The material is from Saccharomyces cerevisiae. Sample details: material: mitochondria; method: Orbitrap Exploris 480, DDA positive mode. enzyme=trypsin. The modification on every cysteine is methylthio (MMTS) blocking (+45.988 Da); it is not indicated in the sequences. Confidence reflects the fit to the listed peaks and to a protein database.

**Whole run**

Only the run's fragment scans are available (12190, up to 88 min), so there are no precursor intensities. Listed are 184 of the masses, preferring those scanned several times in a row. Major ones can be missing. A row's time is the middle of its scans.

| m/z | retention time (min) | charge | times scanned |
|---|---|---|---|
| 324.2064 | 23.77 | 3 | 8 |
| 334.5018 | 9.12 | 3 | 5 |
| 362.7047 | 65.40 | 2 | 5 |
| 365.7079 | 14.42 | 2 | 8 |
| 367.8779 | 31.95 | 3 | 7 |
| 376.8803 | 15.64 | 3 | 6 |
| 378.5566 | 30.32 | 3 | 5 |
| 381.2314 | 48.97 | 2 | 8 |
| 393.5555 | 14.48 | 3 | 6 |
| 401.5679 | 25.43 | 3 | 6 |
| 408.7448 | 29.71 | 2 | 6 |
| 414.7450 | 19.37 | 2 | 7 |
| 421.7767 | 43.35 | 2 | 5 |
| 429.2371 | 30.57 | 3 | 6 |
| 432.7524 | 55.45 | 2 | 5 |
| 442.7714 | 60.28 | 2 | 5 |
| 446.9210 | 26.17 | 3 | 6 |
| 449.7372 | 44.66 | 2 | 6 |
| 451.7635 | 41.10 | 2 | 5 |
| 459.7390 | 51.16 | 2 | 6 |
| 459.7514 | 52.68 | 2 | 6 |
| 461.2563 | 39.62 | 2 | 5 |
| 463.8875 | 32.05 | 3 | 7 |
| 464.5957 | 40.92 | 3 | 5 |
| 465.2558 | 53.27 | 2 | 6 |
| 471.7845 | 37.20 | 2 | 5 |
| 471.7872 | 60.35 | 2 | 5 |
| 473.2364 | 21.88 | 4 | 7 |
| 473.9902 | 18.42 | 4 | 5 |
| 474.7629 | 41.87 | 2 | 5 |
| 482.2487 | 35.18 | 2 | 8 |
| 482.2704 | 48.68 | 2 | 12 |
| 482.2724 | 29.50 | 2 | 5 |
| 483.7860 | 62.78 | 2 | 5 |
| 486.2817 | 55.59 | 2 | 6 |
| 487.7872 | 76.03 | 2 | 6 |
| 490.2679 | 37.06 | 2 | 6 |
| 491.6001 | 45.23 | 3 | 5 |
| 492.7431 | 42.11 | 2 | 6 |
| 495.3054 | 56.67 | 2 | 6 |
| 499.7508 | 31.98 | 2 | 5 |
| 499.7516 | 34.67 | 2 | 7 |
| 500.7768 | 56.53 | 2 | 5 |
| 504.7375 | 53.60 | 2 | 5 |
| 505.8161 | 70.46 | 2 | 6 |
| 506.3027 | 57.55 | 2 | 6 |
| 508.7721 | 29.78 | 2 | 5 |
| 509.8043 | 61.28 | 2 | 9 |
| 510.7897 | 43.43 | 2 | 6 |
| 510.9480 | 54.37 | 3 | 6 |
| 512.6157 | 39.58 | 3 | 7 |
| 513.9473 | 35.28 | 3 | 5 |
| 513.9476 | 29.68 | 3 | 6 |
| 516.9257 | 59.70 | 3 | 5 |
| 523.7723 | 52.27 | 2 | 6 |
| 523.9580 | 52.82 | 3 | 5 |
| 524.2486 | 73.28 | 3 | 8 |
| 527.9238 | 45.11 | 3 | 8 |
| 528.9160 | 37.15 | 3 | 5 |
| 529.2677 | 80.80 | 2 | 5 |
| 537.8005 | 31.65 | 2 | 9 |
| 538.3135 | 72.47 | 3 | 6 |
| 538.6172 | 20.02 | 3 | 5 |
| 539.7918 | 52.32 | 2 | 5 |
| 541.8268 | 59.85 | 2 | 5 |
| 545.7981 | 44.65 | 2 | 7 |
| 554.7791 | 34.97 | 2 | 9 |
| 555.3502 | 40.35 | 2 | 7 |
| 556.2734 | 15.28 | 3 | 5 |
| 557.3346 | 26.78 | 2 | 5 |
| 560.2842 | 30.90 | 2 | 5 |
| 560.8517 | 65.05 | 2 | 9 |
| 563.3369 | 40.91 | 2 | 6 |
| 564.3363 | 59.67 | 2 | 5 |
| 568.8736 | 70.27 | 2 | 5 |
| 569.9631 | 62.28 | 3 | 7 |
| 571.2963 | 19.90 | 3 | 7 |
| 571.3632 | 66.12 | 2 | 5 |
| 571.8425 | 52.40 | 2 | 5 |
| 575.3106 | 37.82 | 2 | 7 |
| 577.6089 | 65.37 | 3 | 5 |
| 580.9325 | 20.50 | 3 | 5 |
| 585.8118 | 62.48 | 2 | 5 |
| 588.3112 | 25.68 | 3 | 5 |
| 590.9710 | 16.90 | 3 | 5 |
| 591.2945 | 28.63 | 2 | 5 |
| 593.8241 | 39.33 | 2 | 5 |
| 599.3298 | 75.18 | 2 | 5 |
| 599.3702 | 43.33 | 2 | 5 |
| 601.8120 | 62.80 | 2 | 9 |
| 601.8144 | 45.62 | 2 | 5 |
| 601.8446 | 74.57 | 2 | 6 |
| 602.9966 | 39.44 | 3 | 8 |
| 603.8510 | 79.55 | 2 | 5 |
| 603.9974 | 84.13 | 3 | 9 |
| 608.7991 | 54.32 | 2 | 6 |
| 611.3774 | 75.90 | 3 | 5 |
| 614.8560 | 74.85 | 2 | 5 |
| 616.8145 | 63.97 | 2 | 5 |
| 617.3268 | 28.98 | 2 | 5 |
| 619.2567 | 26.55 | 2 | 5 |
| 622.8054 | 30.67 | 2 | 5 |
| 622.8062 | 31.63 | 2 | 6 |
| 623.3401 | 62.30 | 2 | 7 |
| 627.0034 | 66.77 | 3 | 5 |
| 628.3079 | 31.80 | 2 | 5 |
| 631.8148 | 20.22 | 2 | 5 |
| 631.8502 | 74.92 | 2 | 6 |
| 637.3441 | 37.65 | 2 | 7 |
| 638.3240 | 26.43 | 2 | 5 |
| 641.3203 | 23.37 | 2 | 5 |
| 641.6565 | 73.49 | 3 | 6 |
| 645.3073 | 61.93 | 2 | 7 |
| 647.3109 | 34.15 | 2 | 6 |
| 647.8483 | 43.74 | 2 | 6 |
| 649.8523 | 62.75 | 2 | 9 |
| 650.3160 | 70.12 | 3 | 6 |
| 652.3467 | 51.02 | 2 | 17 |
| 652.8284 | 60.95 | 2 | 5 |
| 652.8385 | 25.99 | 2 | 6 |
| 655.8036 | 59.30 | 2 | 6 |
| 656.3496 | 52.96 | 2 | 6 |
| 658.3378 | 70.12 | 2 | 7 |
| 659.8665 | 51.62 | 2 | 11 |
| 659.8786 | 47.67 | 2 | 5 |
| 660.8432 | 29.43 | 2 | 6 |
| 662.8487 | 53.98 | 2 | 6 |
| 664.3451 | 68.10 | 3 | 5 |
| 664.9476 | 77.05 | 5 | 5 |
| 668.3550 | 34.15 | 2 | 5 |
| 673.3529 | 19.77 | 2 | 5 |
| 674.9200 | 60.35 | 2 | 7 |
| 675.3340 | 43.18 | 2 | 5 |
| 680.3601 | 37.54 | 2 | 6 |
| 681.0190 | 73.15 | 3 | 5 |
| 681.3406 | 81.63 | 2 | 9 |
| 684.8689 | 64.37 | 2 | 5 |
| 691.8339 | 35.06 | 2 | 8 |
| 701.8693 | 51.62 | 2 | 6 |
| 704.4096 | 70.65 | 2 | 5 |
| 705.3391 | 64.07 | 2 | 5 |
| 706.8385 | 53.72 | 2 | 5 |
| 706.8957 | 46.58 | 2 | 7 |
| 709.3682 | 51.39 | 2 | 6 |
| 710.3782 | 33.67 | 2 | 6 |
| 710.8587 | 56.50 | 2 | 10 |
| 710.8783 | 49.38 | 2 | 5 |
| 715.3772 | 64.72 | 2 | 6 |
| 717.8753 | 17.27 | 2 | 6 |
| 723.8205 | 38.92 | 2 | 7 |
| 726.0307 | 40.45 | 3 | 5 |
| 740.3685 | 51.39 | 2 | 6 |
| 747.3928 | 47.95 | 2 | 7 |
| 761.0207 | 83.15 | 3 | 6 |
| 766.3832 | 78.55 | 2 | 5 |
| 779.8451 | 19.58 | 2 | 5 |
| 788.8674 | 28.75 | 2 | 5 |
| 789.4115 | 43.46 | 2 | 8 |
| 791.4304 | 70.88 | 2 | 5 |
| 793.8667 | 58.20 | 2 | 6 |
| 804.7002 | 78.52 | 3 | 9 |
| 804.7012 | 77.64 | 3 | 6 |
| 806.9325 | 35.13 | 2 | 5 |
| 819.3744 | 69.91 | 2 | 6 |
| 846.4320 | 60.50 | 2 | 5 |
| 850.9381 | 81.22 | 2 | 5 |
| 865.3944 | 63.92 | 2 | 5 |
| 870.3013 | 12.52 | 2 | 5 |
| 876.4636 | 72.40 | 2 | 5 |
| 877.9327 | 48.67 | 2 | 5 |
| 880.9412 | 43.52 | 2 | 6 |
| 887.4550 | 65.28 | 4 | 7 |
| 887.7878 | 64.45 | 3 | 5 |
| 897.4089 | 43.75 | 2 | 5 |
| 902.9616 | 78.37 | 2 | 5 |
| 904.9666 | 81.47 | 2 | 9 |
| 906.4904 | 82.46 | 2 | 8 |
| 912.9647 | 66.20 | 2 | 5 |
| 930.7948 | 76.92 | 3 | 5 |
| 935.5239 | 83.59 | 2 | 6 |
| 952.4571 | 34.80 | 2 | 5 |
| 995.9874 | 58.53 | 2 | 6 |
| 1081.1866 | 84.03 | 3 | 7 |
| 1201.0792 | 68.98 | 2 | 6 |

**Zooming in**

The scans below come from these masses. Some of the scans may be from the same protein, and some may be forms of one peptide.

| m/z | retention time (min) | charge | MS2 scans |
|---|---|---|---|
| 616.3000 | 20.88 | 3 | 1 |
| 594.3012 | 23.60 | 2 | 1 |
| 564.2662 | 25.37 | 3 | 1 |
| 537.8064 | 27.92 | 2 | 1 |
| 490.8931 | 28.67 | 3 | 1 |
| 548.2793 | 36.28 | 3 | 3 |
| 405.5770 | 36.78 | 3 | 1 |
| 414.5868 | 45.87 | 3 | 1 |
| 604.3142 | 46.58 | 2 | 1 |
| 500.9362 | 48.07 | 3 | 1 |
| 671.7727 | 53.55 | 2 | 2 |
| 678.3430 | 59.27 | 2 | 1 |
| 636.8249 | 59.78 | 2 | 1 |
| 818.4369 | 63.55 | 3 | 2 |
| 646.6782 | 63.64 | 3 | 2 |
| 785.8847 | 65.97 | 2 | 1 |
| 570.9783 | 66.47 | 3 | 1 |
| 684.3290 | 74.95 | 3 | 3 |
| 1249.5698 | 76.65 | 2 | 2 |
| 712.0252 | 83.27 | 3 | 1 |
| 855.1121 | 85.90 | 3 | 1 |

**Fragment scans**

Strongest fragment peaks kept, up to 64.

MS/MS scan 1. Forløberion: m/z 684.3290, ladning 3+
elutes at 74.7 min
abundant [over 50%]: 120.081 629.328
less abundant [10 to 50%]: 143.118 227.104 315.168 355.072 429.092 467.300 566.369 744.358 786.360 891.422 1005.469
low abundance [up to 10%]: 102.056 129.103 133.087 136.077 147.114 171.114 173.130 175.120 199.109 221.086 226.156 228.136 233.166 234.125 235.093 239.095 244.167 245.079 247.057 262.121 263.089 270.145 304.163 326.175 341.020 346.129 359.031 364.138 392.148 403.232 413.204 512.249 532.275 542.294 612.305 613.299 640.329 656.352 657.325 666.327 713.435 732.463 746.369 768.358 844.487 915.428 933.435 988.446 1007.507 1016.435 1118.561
Fragment annotation:
immonium E	102.06
y1-H2O	129.10
immonium Y	136.08
y1	147.11
b3	326.18
First choice: DLPDLYEGKGEKVTDEDK
Confidence: 35%
Also possible: EGKGWLWGLDEEYIAER (confidence 15%)
The fragments do not clearly separate these candidates.

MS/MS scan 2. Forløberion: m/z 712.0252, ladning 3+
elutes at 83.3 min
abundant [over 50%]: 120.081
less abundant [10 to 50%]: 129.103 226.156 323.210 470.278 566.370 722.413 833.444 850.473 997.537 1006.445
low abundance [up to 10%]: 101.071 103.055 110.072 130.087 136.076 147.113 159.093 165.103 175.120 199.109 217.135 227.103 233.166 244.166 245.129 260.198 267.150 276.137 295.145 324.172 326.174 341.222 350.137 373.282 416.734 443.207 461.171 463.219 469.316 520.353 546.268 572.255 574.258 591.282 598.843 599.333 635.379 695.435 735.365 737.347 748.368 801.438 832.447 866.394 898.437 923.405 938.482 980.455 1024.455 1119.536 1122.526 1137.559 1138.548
Fragment annotation:
immonium Q	101.07
immonium H	110.07
immonium F	120.08
y1-H2O	129.10
y1-NH3	130.09
y1	147.11
y2	260.20
a2	267.15
internal FQ	276.14
b2	295.15
internal SDF	350.14
y3	373.28
y7-H2O 2+	416.73
internal FASH	443.21
internal SDFL	463.22
y4	520.35
y5	635.38
y6	722.41
b6	737.35
y7-NH3	833.44
y7	850.47
b7	866.39
b8	923.41
y8	997.54
b9-H2O	1006.45
b9	1024.46
b10-H2O	1119.54
First choice: FFASHFEGTLFQSDFLLK
Confidence: 99%

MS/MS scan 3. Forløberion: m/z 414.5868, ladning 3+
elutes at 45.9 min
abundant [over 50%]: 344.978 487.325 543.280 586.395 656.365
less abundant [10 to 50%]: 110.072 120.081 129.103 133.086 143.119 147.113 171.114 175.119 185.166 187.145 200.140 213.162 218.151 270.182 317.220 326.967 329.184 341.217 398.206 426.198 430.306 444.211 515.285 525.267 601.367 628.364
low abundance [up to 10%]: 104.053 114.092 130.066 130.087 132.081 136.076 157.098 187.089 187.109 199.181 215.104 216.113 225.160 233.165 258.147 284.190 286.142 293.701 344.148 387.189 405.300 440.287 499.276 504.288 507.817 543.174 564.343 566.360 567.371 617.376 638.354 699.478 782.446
Fragment annotation:
y1-H2O	129.10
y1-NH3	130.09
internal GL-CO	143.12
y1	147.11
internal VG	157.10
internal GL	171.11
internal VL-CO	185.17
internal DV-CO	187.11
b2	200.14
internal VL	213.16
internal DV	215.10
y2	218.15
internal LVG	270.18
y6 2+	293.70
y3	317.22
b3	329.18
internal GLVA	341.22
internal EDV	344.15
b4-H2O	426.20
y4	430.31
b4	444.21
y5	487.33
a5	515.29
b5-H2O	525.27
b5	543.28
y6	586.40
b6-H2O	638.35
b6	656.37
y7	699.48
First choice: KAEDVLVGLVAK
Confidence: 99%

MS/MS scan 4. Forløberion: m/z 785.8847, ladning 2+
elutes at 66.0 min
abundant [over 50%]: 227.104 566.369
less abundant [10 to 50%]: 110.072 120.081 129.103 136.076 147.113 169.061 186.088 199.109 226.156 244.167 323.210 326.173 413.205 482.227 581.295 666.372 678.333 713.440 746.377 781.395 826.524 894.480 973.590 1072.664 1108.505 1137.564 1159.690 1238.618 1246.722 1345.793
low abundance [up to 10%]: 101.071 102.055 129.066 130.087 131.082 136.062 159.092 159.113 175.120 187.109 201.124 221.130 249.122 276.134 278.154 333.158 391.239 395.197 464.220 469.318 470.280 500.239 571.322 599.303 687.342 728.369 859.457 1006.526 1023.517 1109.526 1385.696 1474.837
Fragment annotation:
immonium Q	101.07
immonium E	102.06
immonium F	120.08
y1-H2O	129.10
y1-NH3	130.09
y1	147.11
b2-NH3	169.06
b2	186.09
y2	278.15
b3	333.16
y3	391.24
y5	666.37
y6	781.40
y7	894.48
y8	1023.52
y9	1137.56
y10	1238.62
y11	1385.70
First choice: GQFTNELDFQLMK
Confidence: 99%

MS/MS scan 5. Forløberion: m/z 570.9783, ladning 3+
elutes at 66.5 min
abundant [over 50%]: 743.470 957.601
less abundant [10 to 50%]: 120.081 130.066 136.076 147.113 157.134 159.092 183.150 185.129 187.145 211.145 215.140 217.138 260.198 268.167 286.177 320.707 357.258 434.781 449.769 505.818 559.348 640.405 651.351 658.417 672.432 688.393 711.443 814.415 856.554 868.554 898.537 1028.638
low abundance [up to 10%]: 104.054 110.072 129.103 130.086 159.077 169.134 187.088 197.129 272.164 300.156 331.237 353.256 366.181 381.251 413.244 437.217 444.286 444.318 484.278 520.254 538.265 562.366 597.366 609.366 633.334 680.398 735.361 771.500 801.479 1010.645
Fragment annotation:
immonium H	110.07
y1-H2O	129.10
y1-NH3	130.09
immonium Y	136.08
y1	147.11
immonium W	159.09
y2	260.20
internal APV	268.17
y6 2+	320.71
b3	366.18
b4	437.22
y4	444.29
b5-H2O	520.25
b5	538.27
b6-H2O	633.33
y6	640.41
b6	651.35
y7	711.44
b7	814.42
First choice: DLHATLYWAPVSPLK
Confidence: 99%
Looks chimeric with: IATIALDIALK (2+, m/z 571.36): b2 185.13, b3 286.18, y3 331.24, y4 444.32, y5 559.35, y6 672.43, y7 743.47, y8 856.55, y9 957.60, y10 1028.64

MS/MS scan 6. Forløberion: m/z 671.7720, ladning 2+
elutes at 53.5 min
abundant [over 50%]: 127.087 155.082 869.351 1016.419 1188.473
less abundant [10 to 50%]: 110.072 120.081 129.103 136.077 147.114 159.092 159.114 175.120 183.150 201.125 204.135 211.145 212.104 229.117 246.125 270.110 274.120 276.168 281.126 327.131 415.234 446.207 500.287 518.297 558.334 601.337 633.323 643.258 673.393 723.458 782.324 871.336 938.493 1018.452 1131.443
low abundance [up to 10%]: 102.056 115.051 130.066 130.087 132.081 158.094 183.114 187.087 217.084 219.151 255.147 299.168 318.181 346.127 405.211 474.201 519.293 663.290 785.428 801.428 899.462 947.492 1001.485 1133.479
Fragment annotation:
immonium E	102.06
immonium F	120.08
a2	127.09
b2	155.08
y1-NH3	158.09
y1	175.12
internal DL-CO	201.13
b3	212.10
internal DL	229.12
internal PGD	270.11
y2	276.17
b4	327.13
y3	405.21
a5	446.21
b5	474.20
y4-H2O	500.29
y4	518.30
y5	633.32
y6	782.32
y7	869.35
y8	1016.42
y9	1131.44
y10	1188.47
First choice: GPGDFSCDLETR
Confidence: 99%

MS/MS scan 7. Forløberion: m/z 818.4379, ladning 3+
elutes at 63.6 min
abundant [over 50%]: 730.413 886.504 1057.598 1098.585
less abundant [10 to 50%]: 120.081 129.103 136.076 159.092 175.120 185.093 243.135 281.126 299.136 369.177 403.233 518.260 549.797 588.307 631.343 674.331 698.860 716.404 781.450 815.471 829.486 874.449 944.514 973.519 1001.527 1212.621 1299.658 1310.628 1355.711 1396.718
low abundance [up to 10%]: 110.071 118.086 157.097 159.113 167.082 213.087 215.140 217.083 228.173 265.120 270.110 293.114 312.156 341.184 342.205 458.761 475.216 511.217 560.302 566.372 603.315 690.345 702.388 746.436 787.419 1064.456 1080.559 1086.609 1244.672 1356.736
Fragment annotation:
internal GV-CO	129.10
immonium Y	136.08
internal GV	157.10
internal PS-H2O	167.08
y1	175.12
internal PS	185.09
internal PD	213.09
a2	215.14
internal VK	228.17
b2	243.14
internal PDG	270.11
internal PSN-H2O	281.13
internal PSN	299.14
internal PDV	312.16
internal KPD	341.18
b3	342.21
internal PDGV	369.18
y3	403.23
internal PSNPD	511.22
y4	518.26
y10 2+	549.80
internal PDVYL	588.31
y5	631.34
y13-NH3 2+	690.35
y13 2+	698.86
y6	730.41
b7	781.45
y7	829.49
y8	886.50
b8	944.51
y9	1001.53
b9	1057.60
y10	1098.59
y11	1212.62
y12	1299.66
y13	1396.72
First choice: IEVKPDVYLPSNPDGVVIDIDR
Confidence: 99%

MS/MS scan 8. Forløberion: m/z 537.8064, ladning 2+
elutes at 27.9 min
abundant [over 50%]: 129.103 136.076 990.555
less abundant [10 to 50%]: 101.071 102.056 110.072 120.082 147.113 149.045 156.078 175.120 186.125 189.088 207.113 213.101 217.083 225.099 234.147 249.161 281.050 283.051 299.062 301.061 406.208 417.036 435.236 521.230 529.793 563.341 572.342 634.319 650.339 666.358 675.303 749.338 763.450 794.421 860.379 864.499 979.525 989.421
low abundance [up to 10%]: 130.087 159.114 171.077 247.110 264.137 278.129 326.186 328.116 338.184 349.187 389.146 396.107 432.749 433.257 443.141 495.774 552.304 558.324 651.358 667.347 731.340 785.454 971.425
Fragment annotation:
immonium H	110.07
y1	156.08
y2	213.10
b2	225.10
y3	326.19
b3	338.18
First choice: SHINVVVIGH
Confidence: 30%

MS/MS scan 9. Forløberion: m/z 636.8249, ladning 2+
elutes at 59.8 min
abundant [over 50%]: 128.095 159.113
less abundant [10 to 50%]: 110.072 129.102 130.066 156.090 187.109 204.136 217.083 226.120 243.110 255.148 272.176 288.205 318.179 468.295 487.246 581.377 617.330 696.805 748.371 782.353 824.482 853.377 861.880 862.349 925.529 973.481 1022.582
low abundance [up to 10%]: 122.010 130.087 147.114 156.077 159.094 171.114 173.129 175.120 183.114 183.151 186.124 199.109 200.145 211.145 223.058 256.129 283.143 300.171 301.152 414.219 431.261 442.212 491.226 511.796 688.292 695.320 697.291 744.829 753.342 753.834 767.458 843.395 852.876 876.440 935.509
Fragment annotation:
immonium W	159.09
y1	175.12
a2	272.18
y2	288.21
b2	300.17
y8 2+	487.25
y5	617.33
y6	748.37
b6-H2O	753.34
y7	876.44
y8	973.48
First choice: WLPQMDVDIR
Confidence: 99%

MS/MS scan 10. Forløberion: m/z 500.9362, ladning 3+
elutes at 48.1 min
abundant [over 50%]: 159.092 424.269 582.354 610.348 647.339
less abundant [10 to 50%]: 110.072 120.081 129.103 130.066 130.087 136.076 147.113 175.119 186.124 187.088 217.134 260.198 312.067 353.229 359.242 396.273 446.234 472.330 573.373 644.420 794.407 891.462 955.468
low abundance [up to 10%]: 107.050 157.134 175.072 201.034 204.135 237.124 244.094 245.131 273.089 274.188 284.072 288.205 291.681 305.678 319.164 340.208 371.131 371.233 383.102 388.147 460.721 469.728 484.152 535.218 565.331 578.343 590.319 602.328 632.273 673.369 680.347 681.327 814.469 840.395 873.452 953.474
Fragment annotation:
immonium F	120.08
y1-H2O	129.10
y1-NH3	130.09
y1	147.11
immonium W	159.09
internal PF-CO	217.13
internal NE	244.09
internal PF	245.13
y2	260.20
b5 2+	305.68
b3	353.23
y3-H2O	371.23
internal GSNE	388.15
a4	396.27
b4	424.27
y8 2+	446.23
a5	582.35
y5	590.32
b5	610.35
internal PFGSNE	632.27
y6	647.34
y7	794.41
y8-H2O	873.45
y8	891.46
First choice: RPVAWPFGSNELK
Confidence: 99%

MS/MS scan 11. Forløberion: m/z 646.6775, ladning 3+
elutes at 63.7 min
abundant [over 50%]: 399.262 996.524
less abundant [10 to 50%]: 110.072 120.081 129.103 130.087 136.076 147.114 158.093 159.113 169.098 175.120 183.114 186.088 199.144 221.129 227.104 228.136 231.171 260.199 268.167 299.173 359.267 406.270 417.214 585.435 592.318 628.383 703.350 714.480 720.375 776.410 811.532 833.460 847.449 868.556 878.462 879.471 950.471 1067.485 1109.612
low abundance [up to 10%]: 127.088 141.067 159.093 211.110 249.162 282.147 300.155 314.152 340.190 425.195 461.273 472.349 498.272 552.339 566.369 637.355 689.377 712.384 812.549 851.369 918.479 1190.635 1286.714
Fragment annotation:
immonium H	110.07
y1-H2O	129.10
y1-NH3	130.09
y1	147.11
immonium W	159.09
b2-NH3	211.11
b2	228.14
y2	260.20
internal PEL	340.19
y3	359.27
y7 2+	406.27
internal TWH	425.20
y4	472.35
internal PELIV	552.34
y5	585.44
y13 2+	712.38
y6	714.48
y7	811.53
y8	868.56
y12	1286.71
First choice: LNTWHMDATGPELIVLK
Confidence: 99%

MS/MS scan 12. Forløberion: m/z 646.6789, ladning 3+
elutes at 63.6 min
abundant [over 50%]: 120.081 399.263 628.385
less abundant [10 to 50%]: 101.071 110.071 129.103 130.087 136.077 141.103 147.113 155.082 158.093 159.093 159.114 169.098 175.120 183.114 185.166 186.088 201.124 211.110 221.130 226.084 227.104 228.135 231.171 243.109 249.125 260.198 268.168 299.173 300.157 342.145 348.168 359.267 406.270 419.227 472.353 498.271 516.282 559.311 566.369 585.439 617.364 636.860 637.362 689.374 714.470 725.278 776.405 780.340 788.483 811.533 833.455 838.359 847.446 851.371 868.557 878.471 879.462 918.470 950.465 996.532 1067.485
The same precursor as scan 11 and at about the same time. Shared peaks include that scan's y1, y2, y3, y4, y5, y7, y7 2+ and y8.
Fragment annotation:
immonium H	110.07
y1-H2O	129.10
y1-NH3	130.09
y1	147.11
immonium W	159.09
b2-NH3	211.11
b2	228.14
y2	260.20
y3	359.27
y7 2+	406.27
y4	472.35
y5	585.44
y7	811.53
y15-NH3 2+	847.45
y8	868.56
First choice: LNTWHMDATGPELIVLK
Confidence: 99%

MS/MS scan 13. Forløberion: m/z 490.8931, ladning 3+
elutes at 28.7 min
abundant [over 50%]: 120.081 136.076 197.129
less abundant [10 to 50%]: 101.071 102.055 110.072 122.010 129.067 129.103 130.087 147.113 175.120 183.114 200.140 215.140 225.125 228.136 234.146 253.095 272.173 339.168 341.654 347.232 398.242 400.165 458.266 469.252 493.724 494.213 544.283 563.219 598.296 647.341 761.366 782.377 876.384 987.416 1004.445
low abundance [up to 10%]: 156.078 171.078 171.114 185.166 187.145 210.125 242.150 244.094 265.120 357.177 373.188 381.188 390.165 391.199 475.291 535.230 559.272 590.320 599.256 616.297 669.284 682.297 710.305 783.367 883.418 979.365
Fragment annotation:
immonium Q	101.07
immonium H	110.07
immonium F	120.08
y1-H2O	129.10
y1-NH3	130.09
immonium Y	136.08
y1	147.11
y2	234.15
y3	347.23
internal DQI	357.18
b3	400.17
y4-NH3	458.27
y4	475.29
y5	590.32
y6	647.34
b5	710.31
b8-NH3	979.37
First choice: FDHYFNGDQISK
Confidence: 99%

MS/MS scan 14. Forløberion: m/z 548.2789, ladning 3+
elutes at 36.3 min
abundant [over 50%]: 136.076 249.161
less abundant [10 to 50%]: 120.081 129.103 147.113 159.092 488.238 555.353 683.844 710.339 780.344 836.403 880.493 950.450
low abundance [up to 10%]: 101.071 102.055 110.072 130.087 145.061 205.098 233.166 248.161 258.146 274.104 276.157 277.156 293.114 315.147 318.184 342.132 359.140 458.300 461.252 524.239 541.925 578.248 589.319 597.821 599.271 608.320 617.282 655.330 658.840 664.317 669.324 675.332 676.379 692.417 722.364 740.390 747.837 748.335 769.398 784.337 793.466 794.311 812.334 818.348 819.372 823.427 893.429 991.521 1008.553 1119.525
Fragment annotation:
immonium Q	101.07
immonium H	110.07
y1-H2O	129.10
y1-NH3	130.09
immonium Y	136.08
y1	147.11
immonium W	159.09
y2	248.16
a2	249.16
b2	277.16
internal WQ	315.15
internal GDW	359.14
y4	458.30
y5	555.35
y10 2+	597.82
y11 2+	655.33
y12-NH3 2+	675.33
y12 2+	683.84
y6	692.42
y13 2+	740.39
y7	793.47
y8	880.49
y9-NH3	991.52
y9	1008.55
First choice: YLGDWQSTHPPITK
Confidence: 99%
Looks chimeric with: SGEISVDFDK (2+, m/z 548.76): b2 145.06, b3 274.10, y4 524.24, y6 710.34, y7 823.43

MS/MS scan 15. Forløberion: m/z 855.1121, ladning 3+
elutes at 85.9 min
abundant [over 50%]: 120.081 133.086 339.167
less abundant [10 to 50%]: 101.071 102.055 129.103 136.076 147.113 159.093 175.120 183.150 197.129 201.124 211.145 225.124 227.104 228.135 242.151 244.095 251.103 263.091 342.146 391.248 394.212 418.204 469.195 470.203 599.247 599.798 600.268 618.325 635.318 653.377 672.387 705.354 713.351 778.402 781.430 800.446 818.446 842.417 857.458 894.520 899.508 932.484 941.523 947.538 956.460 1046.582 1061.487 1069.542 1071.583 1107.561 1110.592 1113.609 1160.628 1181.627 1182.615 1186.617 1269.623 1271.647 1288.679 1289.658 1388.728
Fragment annotation:
immonium Q	101.07
immonium E	102.06
y1-H2O	129.10
immonium Y	136.08
y1	147.11
b10 2+	599.80
b11 2+	635.32
y5	653.38
y6	781.43
b7	842.42
y7	894.52
b8	956.46
b9	1069.54
y9	1110.59
y10	1181.63
b11	1269.62
First choice: KPMNEIENLEALASEIQYVMLK
Confidence: 99%

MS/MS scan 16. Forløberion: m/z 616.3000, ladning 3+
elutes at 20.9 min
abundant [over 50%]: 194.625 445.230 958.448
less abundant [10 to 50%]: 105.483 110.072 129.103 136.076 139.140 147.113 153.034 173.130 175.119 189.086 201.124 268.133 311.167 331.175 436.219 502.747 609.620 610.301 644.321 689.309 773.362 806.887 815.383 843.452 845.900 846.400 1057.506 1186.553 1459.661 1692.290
Fragment annotation:
a2	173.13
y1	175.12
y3 2+	194.63
b2	201.12
y6 2+	331.18
y8-H2O 2+	436.22
y8 2+	445.23
y9 2+	502.75
precursor-H2O 3+	610.30
y6-NH3	644.32
y12 2+	689.31
y7-NH3	773.36
y14-NH3 2+	815.38
b8	958.45
b9	1057.51
b10	1186.55
b13	1459.66
First choice: SLLRDEEDVEGTDGRR
Confidence: 99%

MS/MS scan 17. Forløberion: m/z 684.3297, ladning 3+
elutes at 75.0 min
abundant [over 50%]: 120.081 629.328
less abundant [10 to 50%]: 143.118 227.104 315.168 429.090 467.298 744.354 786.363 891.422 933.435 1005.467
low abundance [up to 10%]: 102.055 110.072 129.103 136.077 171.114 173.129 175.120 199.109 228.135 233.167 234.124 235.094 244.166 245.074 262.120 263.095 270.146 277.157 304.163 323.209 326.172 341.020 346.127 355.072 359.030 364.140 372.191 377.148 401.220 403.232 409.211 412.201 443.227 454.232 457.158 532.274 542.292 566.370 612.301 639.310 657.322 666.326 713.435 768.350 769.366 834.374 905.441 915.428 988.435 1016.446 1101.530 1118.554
Fragment annotation:
a1	102.06
immonium Y	136.08
y1	175.12
y2	304.16
b3	315.17
b4	372.19
y7-H2O	891.42
First choice: EGKGWLWGLDEEYIAER
Confidence: 60%

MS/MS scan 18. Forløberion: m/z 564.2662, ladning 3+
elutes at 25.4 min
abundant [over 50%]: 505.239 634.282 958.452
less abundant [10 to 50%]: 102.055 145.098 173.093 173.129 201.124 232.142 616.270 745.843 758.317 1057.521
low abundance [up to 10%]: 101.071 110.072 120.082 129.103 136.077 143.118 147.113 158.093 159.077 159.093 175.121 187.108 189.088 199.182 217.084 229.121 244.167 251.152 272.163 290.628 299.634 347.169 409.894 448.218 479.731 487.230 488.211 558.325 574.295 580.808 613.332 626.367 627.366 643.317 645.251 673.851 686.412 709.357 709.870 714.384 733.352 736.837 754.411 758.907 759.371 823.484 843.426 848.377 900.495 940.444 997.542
Compared with scan 16, this peptide measures about 156.10 Da lighter. Shared peaks include scan 16's b2, b8, b9 and y1.
Fragment annotation:
immonium E	102.06
y1-NH3	158.09
internal GT	159.08
a2	173.13
y1	175.12
internal TD-CO	189.09
b2	201.12
internal TD	217.08
internal VE	229.12
y2	232.14
y3	347.17
y4	448.22
b8 2+	479.73
y5-H2O	487.23
y5-NH3	488.21
y5	505.24
y6-H2O	616.27
y6	634.28
b6	714.38
y7	733.35
y13-H2O 2+	736.84
y13 2+	745.84
b7	843.43
y8	848.38
b8-H2O	940.44
b8	958.45
b9	1057.52
First choice: SLLRDEEDVEGTDGR
Confidence: 99%

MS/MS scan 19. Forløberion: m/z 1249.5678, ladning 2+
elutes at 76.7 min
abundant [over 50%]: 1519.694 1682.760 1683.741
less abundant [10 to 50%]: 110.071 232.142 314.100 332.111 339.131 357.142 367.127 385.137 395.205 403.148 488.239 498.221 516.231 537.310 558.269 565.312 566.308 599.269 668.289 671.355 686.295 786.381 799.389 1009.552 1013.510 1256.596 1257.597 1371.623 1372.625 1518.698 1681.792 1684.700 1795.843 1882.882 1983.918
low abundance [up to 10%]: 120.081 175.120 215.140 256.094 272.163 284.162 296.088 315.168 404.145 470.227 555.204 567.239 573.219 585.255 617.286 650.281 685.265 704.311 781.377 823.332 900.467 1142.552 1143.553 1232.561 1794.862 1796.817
Fragment annotation:
immonium F	120.08
y1	175.12
internal IT	215.14
y2	232.14
internal SAI	272.16
b3-H2O	314.10
b3	332.11
b4-H2O	385.14
y3	395.21
b4	403.15
a5	488.24
b5-H2O	498.22
b5	516.23
y4	558.27
b6-H2O	599.27
b6	617.29
y5	671.36
b7	704.31
y6	786.38
b8-H2O	799.39
y8	1013.51
y9	1142.55
y9 13C	1143.55
y10	1256.60
y10 13C	1257.60
y11	1371.62
y11 13C	1372.63
y12	1518.70
First choice: EDSAITSIYFDNENLDLYYGR
Confidence: 99%

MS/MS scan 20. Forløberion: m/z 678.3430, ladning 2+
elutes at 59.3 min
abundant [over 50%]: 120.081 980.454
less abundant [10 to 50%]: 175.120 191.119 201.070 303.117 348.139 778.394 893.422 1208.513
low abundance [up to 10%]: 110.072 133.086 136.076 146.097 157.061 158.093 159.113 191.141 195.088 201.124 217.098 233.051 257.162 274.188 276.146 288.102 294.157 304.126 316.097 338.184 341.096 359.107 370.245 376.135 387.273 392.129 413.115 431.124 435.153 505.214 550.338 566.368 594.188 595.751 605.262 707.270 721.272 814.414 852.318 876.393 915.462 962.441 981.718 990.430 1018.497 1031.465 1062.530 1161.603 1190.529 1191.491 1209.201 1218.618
Fragment annotation:
immonium H	110.07
immonium F	120.08
immonium Y	136.08
y1-NH3	158.09
y1	175.12
b2	195.09
b3-H2O	276.15
b3	294.16
y2	338.18
y6	814.41
y7	915.46
b9	1018.50
y8	1062.53
y9	1161.60
y10	1218.62
First choice: HGVFTFLTDYR
Confidence: 99%

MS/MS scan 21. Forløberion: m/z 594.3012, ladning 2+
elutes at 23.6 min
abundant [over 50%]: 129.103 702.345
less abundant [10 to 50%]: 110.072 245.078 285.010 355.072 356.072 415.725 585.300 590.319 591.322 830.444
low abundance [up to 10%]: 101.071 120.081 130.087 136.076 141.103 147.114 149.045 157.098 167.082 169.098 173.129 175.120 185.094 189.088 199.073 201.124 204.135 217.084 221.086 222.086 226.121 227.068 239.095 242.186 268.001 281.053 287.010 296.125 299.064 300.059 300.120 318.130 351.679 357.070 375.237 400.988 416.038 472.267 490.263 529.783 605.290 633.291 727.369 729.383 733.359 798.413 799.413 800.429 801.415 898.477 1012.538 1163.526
Fragment annotation:
y1	175.12
a2	217.08
b2-H2O	227.07
b2	245.08
y6 2+	351.68
y3	375.24
y7 2+	415.73
y8 2+	472.27
y4	490.26
y9 2+	529.78
precursor-H2O 2+	585.30
y5	605.29
y6	702.35
y7	830.44
First choice: EDLKPDDISR
Confidence: 99%

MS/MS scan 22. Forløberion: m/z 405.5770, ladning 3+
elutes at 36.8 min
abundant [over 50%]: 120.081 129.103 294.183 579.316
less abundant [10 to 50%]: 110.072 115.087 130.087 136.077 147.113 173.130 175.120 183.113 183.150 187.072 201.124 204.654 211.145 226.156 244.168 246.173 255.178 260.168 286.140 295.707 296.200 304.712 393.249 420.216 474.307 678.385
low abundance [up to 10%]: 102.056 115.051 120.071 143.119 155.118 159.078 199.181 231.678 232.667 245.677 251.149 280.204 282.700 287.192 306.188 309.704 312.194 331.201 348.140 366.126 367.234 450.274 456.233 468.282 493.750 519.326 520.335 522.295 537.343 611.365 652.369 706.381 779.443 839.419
Fragment annotation:
immonium E	102.06
immonium F	120.08
y1-H2O	129.10
y1-NH3	130.09
y1	147.11
internal GE-CO	159.08
internal TV-CO	173.13
internal TV-H2O	183.11
internal PL-CO	183.15
internal GE	187.07
internal TV	201.12
internal PL	211.15
b2	226.16
b5-H2O 2+	260.17
internal VGE	286.14
y2	294.18
b6-H2O 2+	309.70
internal PLT	312.19
y3	393.25
internal PLTVG	468.28
b5-H2O	519.33
y4	522.30
b5	537.34
y5	579.32
y6	678.39
First choice: PKPLTVGEVFK
Confidence: 99%

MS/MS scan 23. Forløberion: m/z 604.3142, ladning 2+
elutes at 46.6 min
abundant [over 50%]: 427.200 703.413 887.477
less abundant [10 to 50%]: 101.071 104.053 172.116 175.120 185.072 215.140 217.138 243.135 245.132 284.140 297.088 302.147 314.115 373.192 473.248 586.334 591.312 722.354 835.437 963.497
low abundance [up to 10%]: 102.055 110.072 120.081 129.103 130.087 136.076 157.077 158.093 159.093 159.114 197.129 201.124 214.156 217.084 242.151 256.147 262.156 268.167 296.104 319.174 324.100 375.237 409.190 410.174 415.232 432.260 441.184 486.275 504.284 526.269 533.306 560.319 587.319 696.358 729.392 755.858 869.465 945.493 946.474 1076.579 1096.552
Fragment annotation:
immonium Q	101.07
immonium E	102.06
immonium M	104.05
y1-NH3	158.09
y1	175.12
a2	217.14
b2	245.13
b3	373.19
y3	375.24
y8-H2O 2+	473.25
b4	486.28
y4	504.28
y5	591.31
y6	722.35
y7	835.44
y8-H2O	945.49
y8-NH3	946.47
y8	963.50
y9	1076.58
First choice: MLQLMSETVR
Confidence: 99%

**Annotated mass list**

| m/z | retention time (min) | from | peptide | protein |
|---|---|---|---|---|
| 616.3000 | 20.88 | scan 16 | SLLRDEEDVEGTDGRR | ADP1 |
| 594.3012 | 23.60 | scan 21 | EDLKPDDISR | MAS2 |
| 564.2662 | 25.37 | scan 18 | SLLRDEEDVEGTDGR | ADP1 |
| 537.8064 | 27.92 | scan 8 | SHINVVVIGH (only a guess) | TEF1, if the peptide is right |
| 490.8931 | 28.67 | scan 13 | FDHYFNGDQISK | VTC4 |
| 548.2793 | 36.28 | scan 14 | YLGDWQSTHPPITK | MAS2 |
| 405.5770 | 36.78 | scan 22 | PKPLTVGEVFK | CDC9 |
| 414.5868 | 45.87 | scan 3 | KAEDVLVGLVAK | STT4 |
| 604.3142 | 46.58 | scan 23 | MLQLMSETVR | MAS2 |
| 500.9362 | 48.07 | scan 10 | RPVAWPFGSNELK | STT4 |
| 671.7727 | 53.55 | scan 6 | GPGDFSCDLETR | ADP1 |
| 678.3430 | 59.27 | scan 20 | HGVFTFLTDYR | WBP1 |
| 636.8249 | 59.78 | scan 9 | WLPQMDVDIR | VTC4 |
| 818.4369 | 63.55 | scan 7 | IEVKPDVYLPSNPDGVVIDIDR | STT4 |
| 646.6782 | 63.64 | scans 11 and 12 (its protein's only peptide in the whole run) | LNTWHMDATGPELIVLK | VLD1 (rests on one peptide) |
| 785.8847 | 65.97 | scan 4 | GQFTNELDFQLMK | PET54 |
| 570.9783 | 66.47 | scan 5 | DLHATLYWAPVSPLK | STT4 |
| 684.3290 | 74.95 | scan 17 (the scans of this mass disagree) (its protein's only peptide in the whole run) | EGKGWLWGLDEEYIAER (uncertain) | FHL1, if the peptide is right (rests on one peptide) |
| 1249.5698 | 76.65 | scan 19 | EDSAITSIYFDNENLDLYYGR | VTC4 |
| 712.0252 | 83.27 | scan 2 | FFASHFEGTLFQSDFLLK | STT4 |
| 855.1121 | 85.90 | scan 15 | KPMNEIENLEALASEIQYVMLK | VTC4 |

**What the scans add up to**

- Scans 2, 3, 5, 7 and 10: 5 peptides of Phosphatidylinositol 4-kinase STT4 (STT4, P37297). These scans cover residues 1198-1215, 1280-1292, 1381-1392, 1418-1432 and 1582-1603 of its 1900 residues.
- Scans 6, 16 and 18: 3 peptides of Probable ATP-dependent permease (ADP1, P25371). These scans cover residues 259-270 and 702-717 of its 1049 residues.
- Scans 9, 13, 15 and 19: 4 peptides of Vacuolar transporter chaperone complex subunit 4 (VTC4, P47075). These scans cover residues 233-253, 327-348, 477-486 and 583-594 of its 721 residues.
- Scans 14, 21 and 23: 3 peptides of Mitochondrial-processing peptidase subunit alpha (MAS2, P11914). These scans cover residues 114-123, 219-232 and 413-422 of its 482 residues.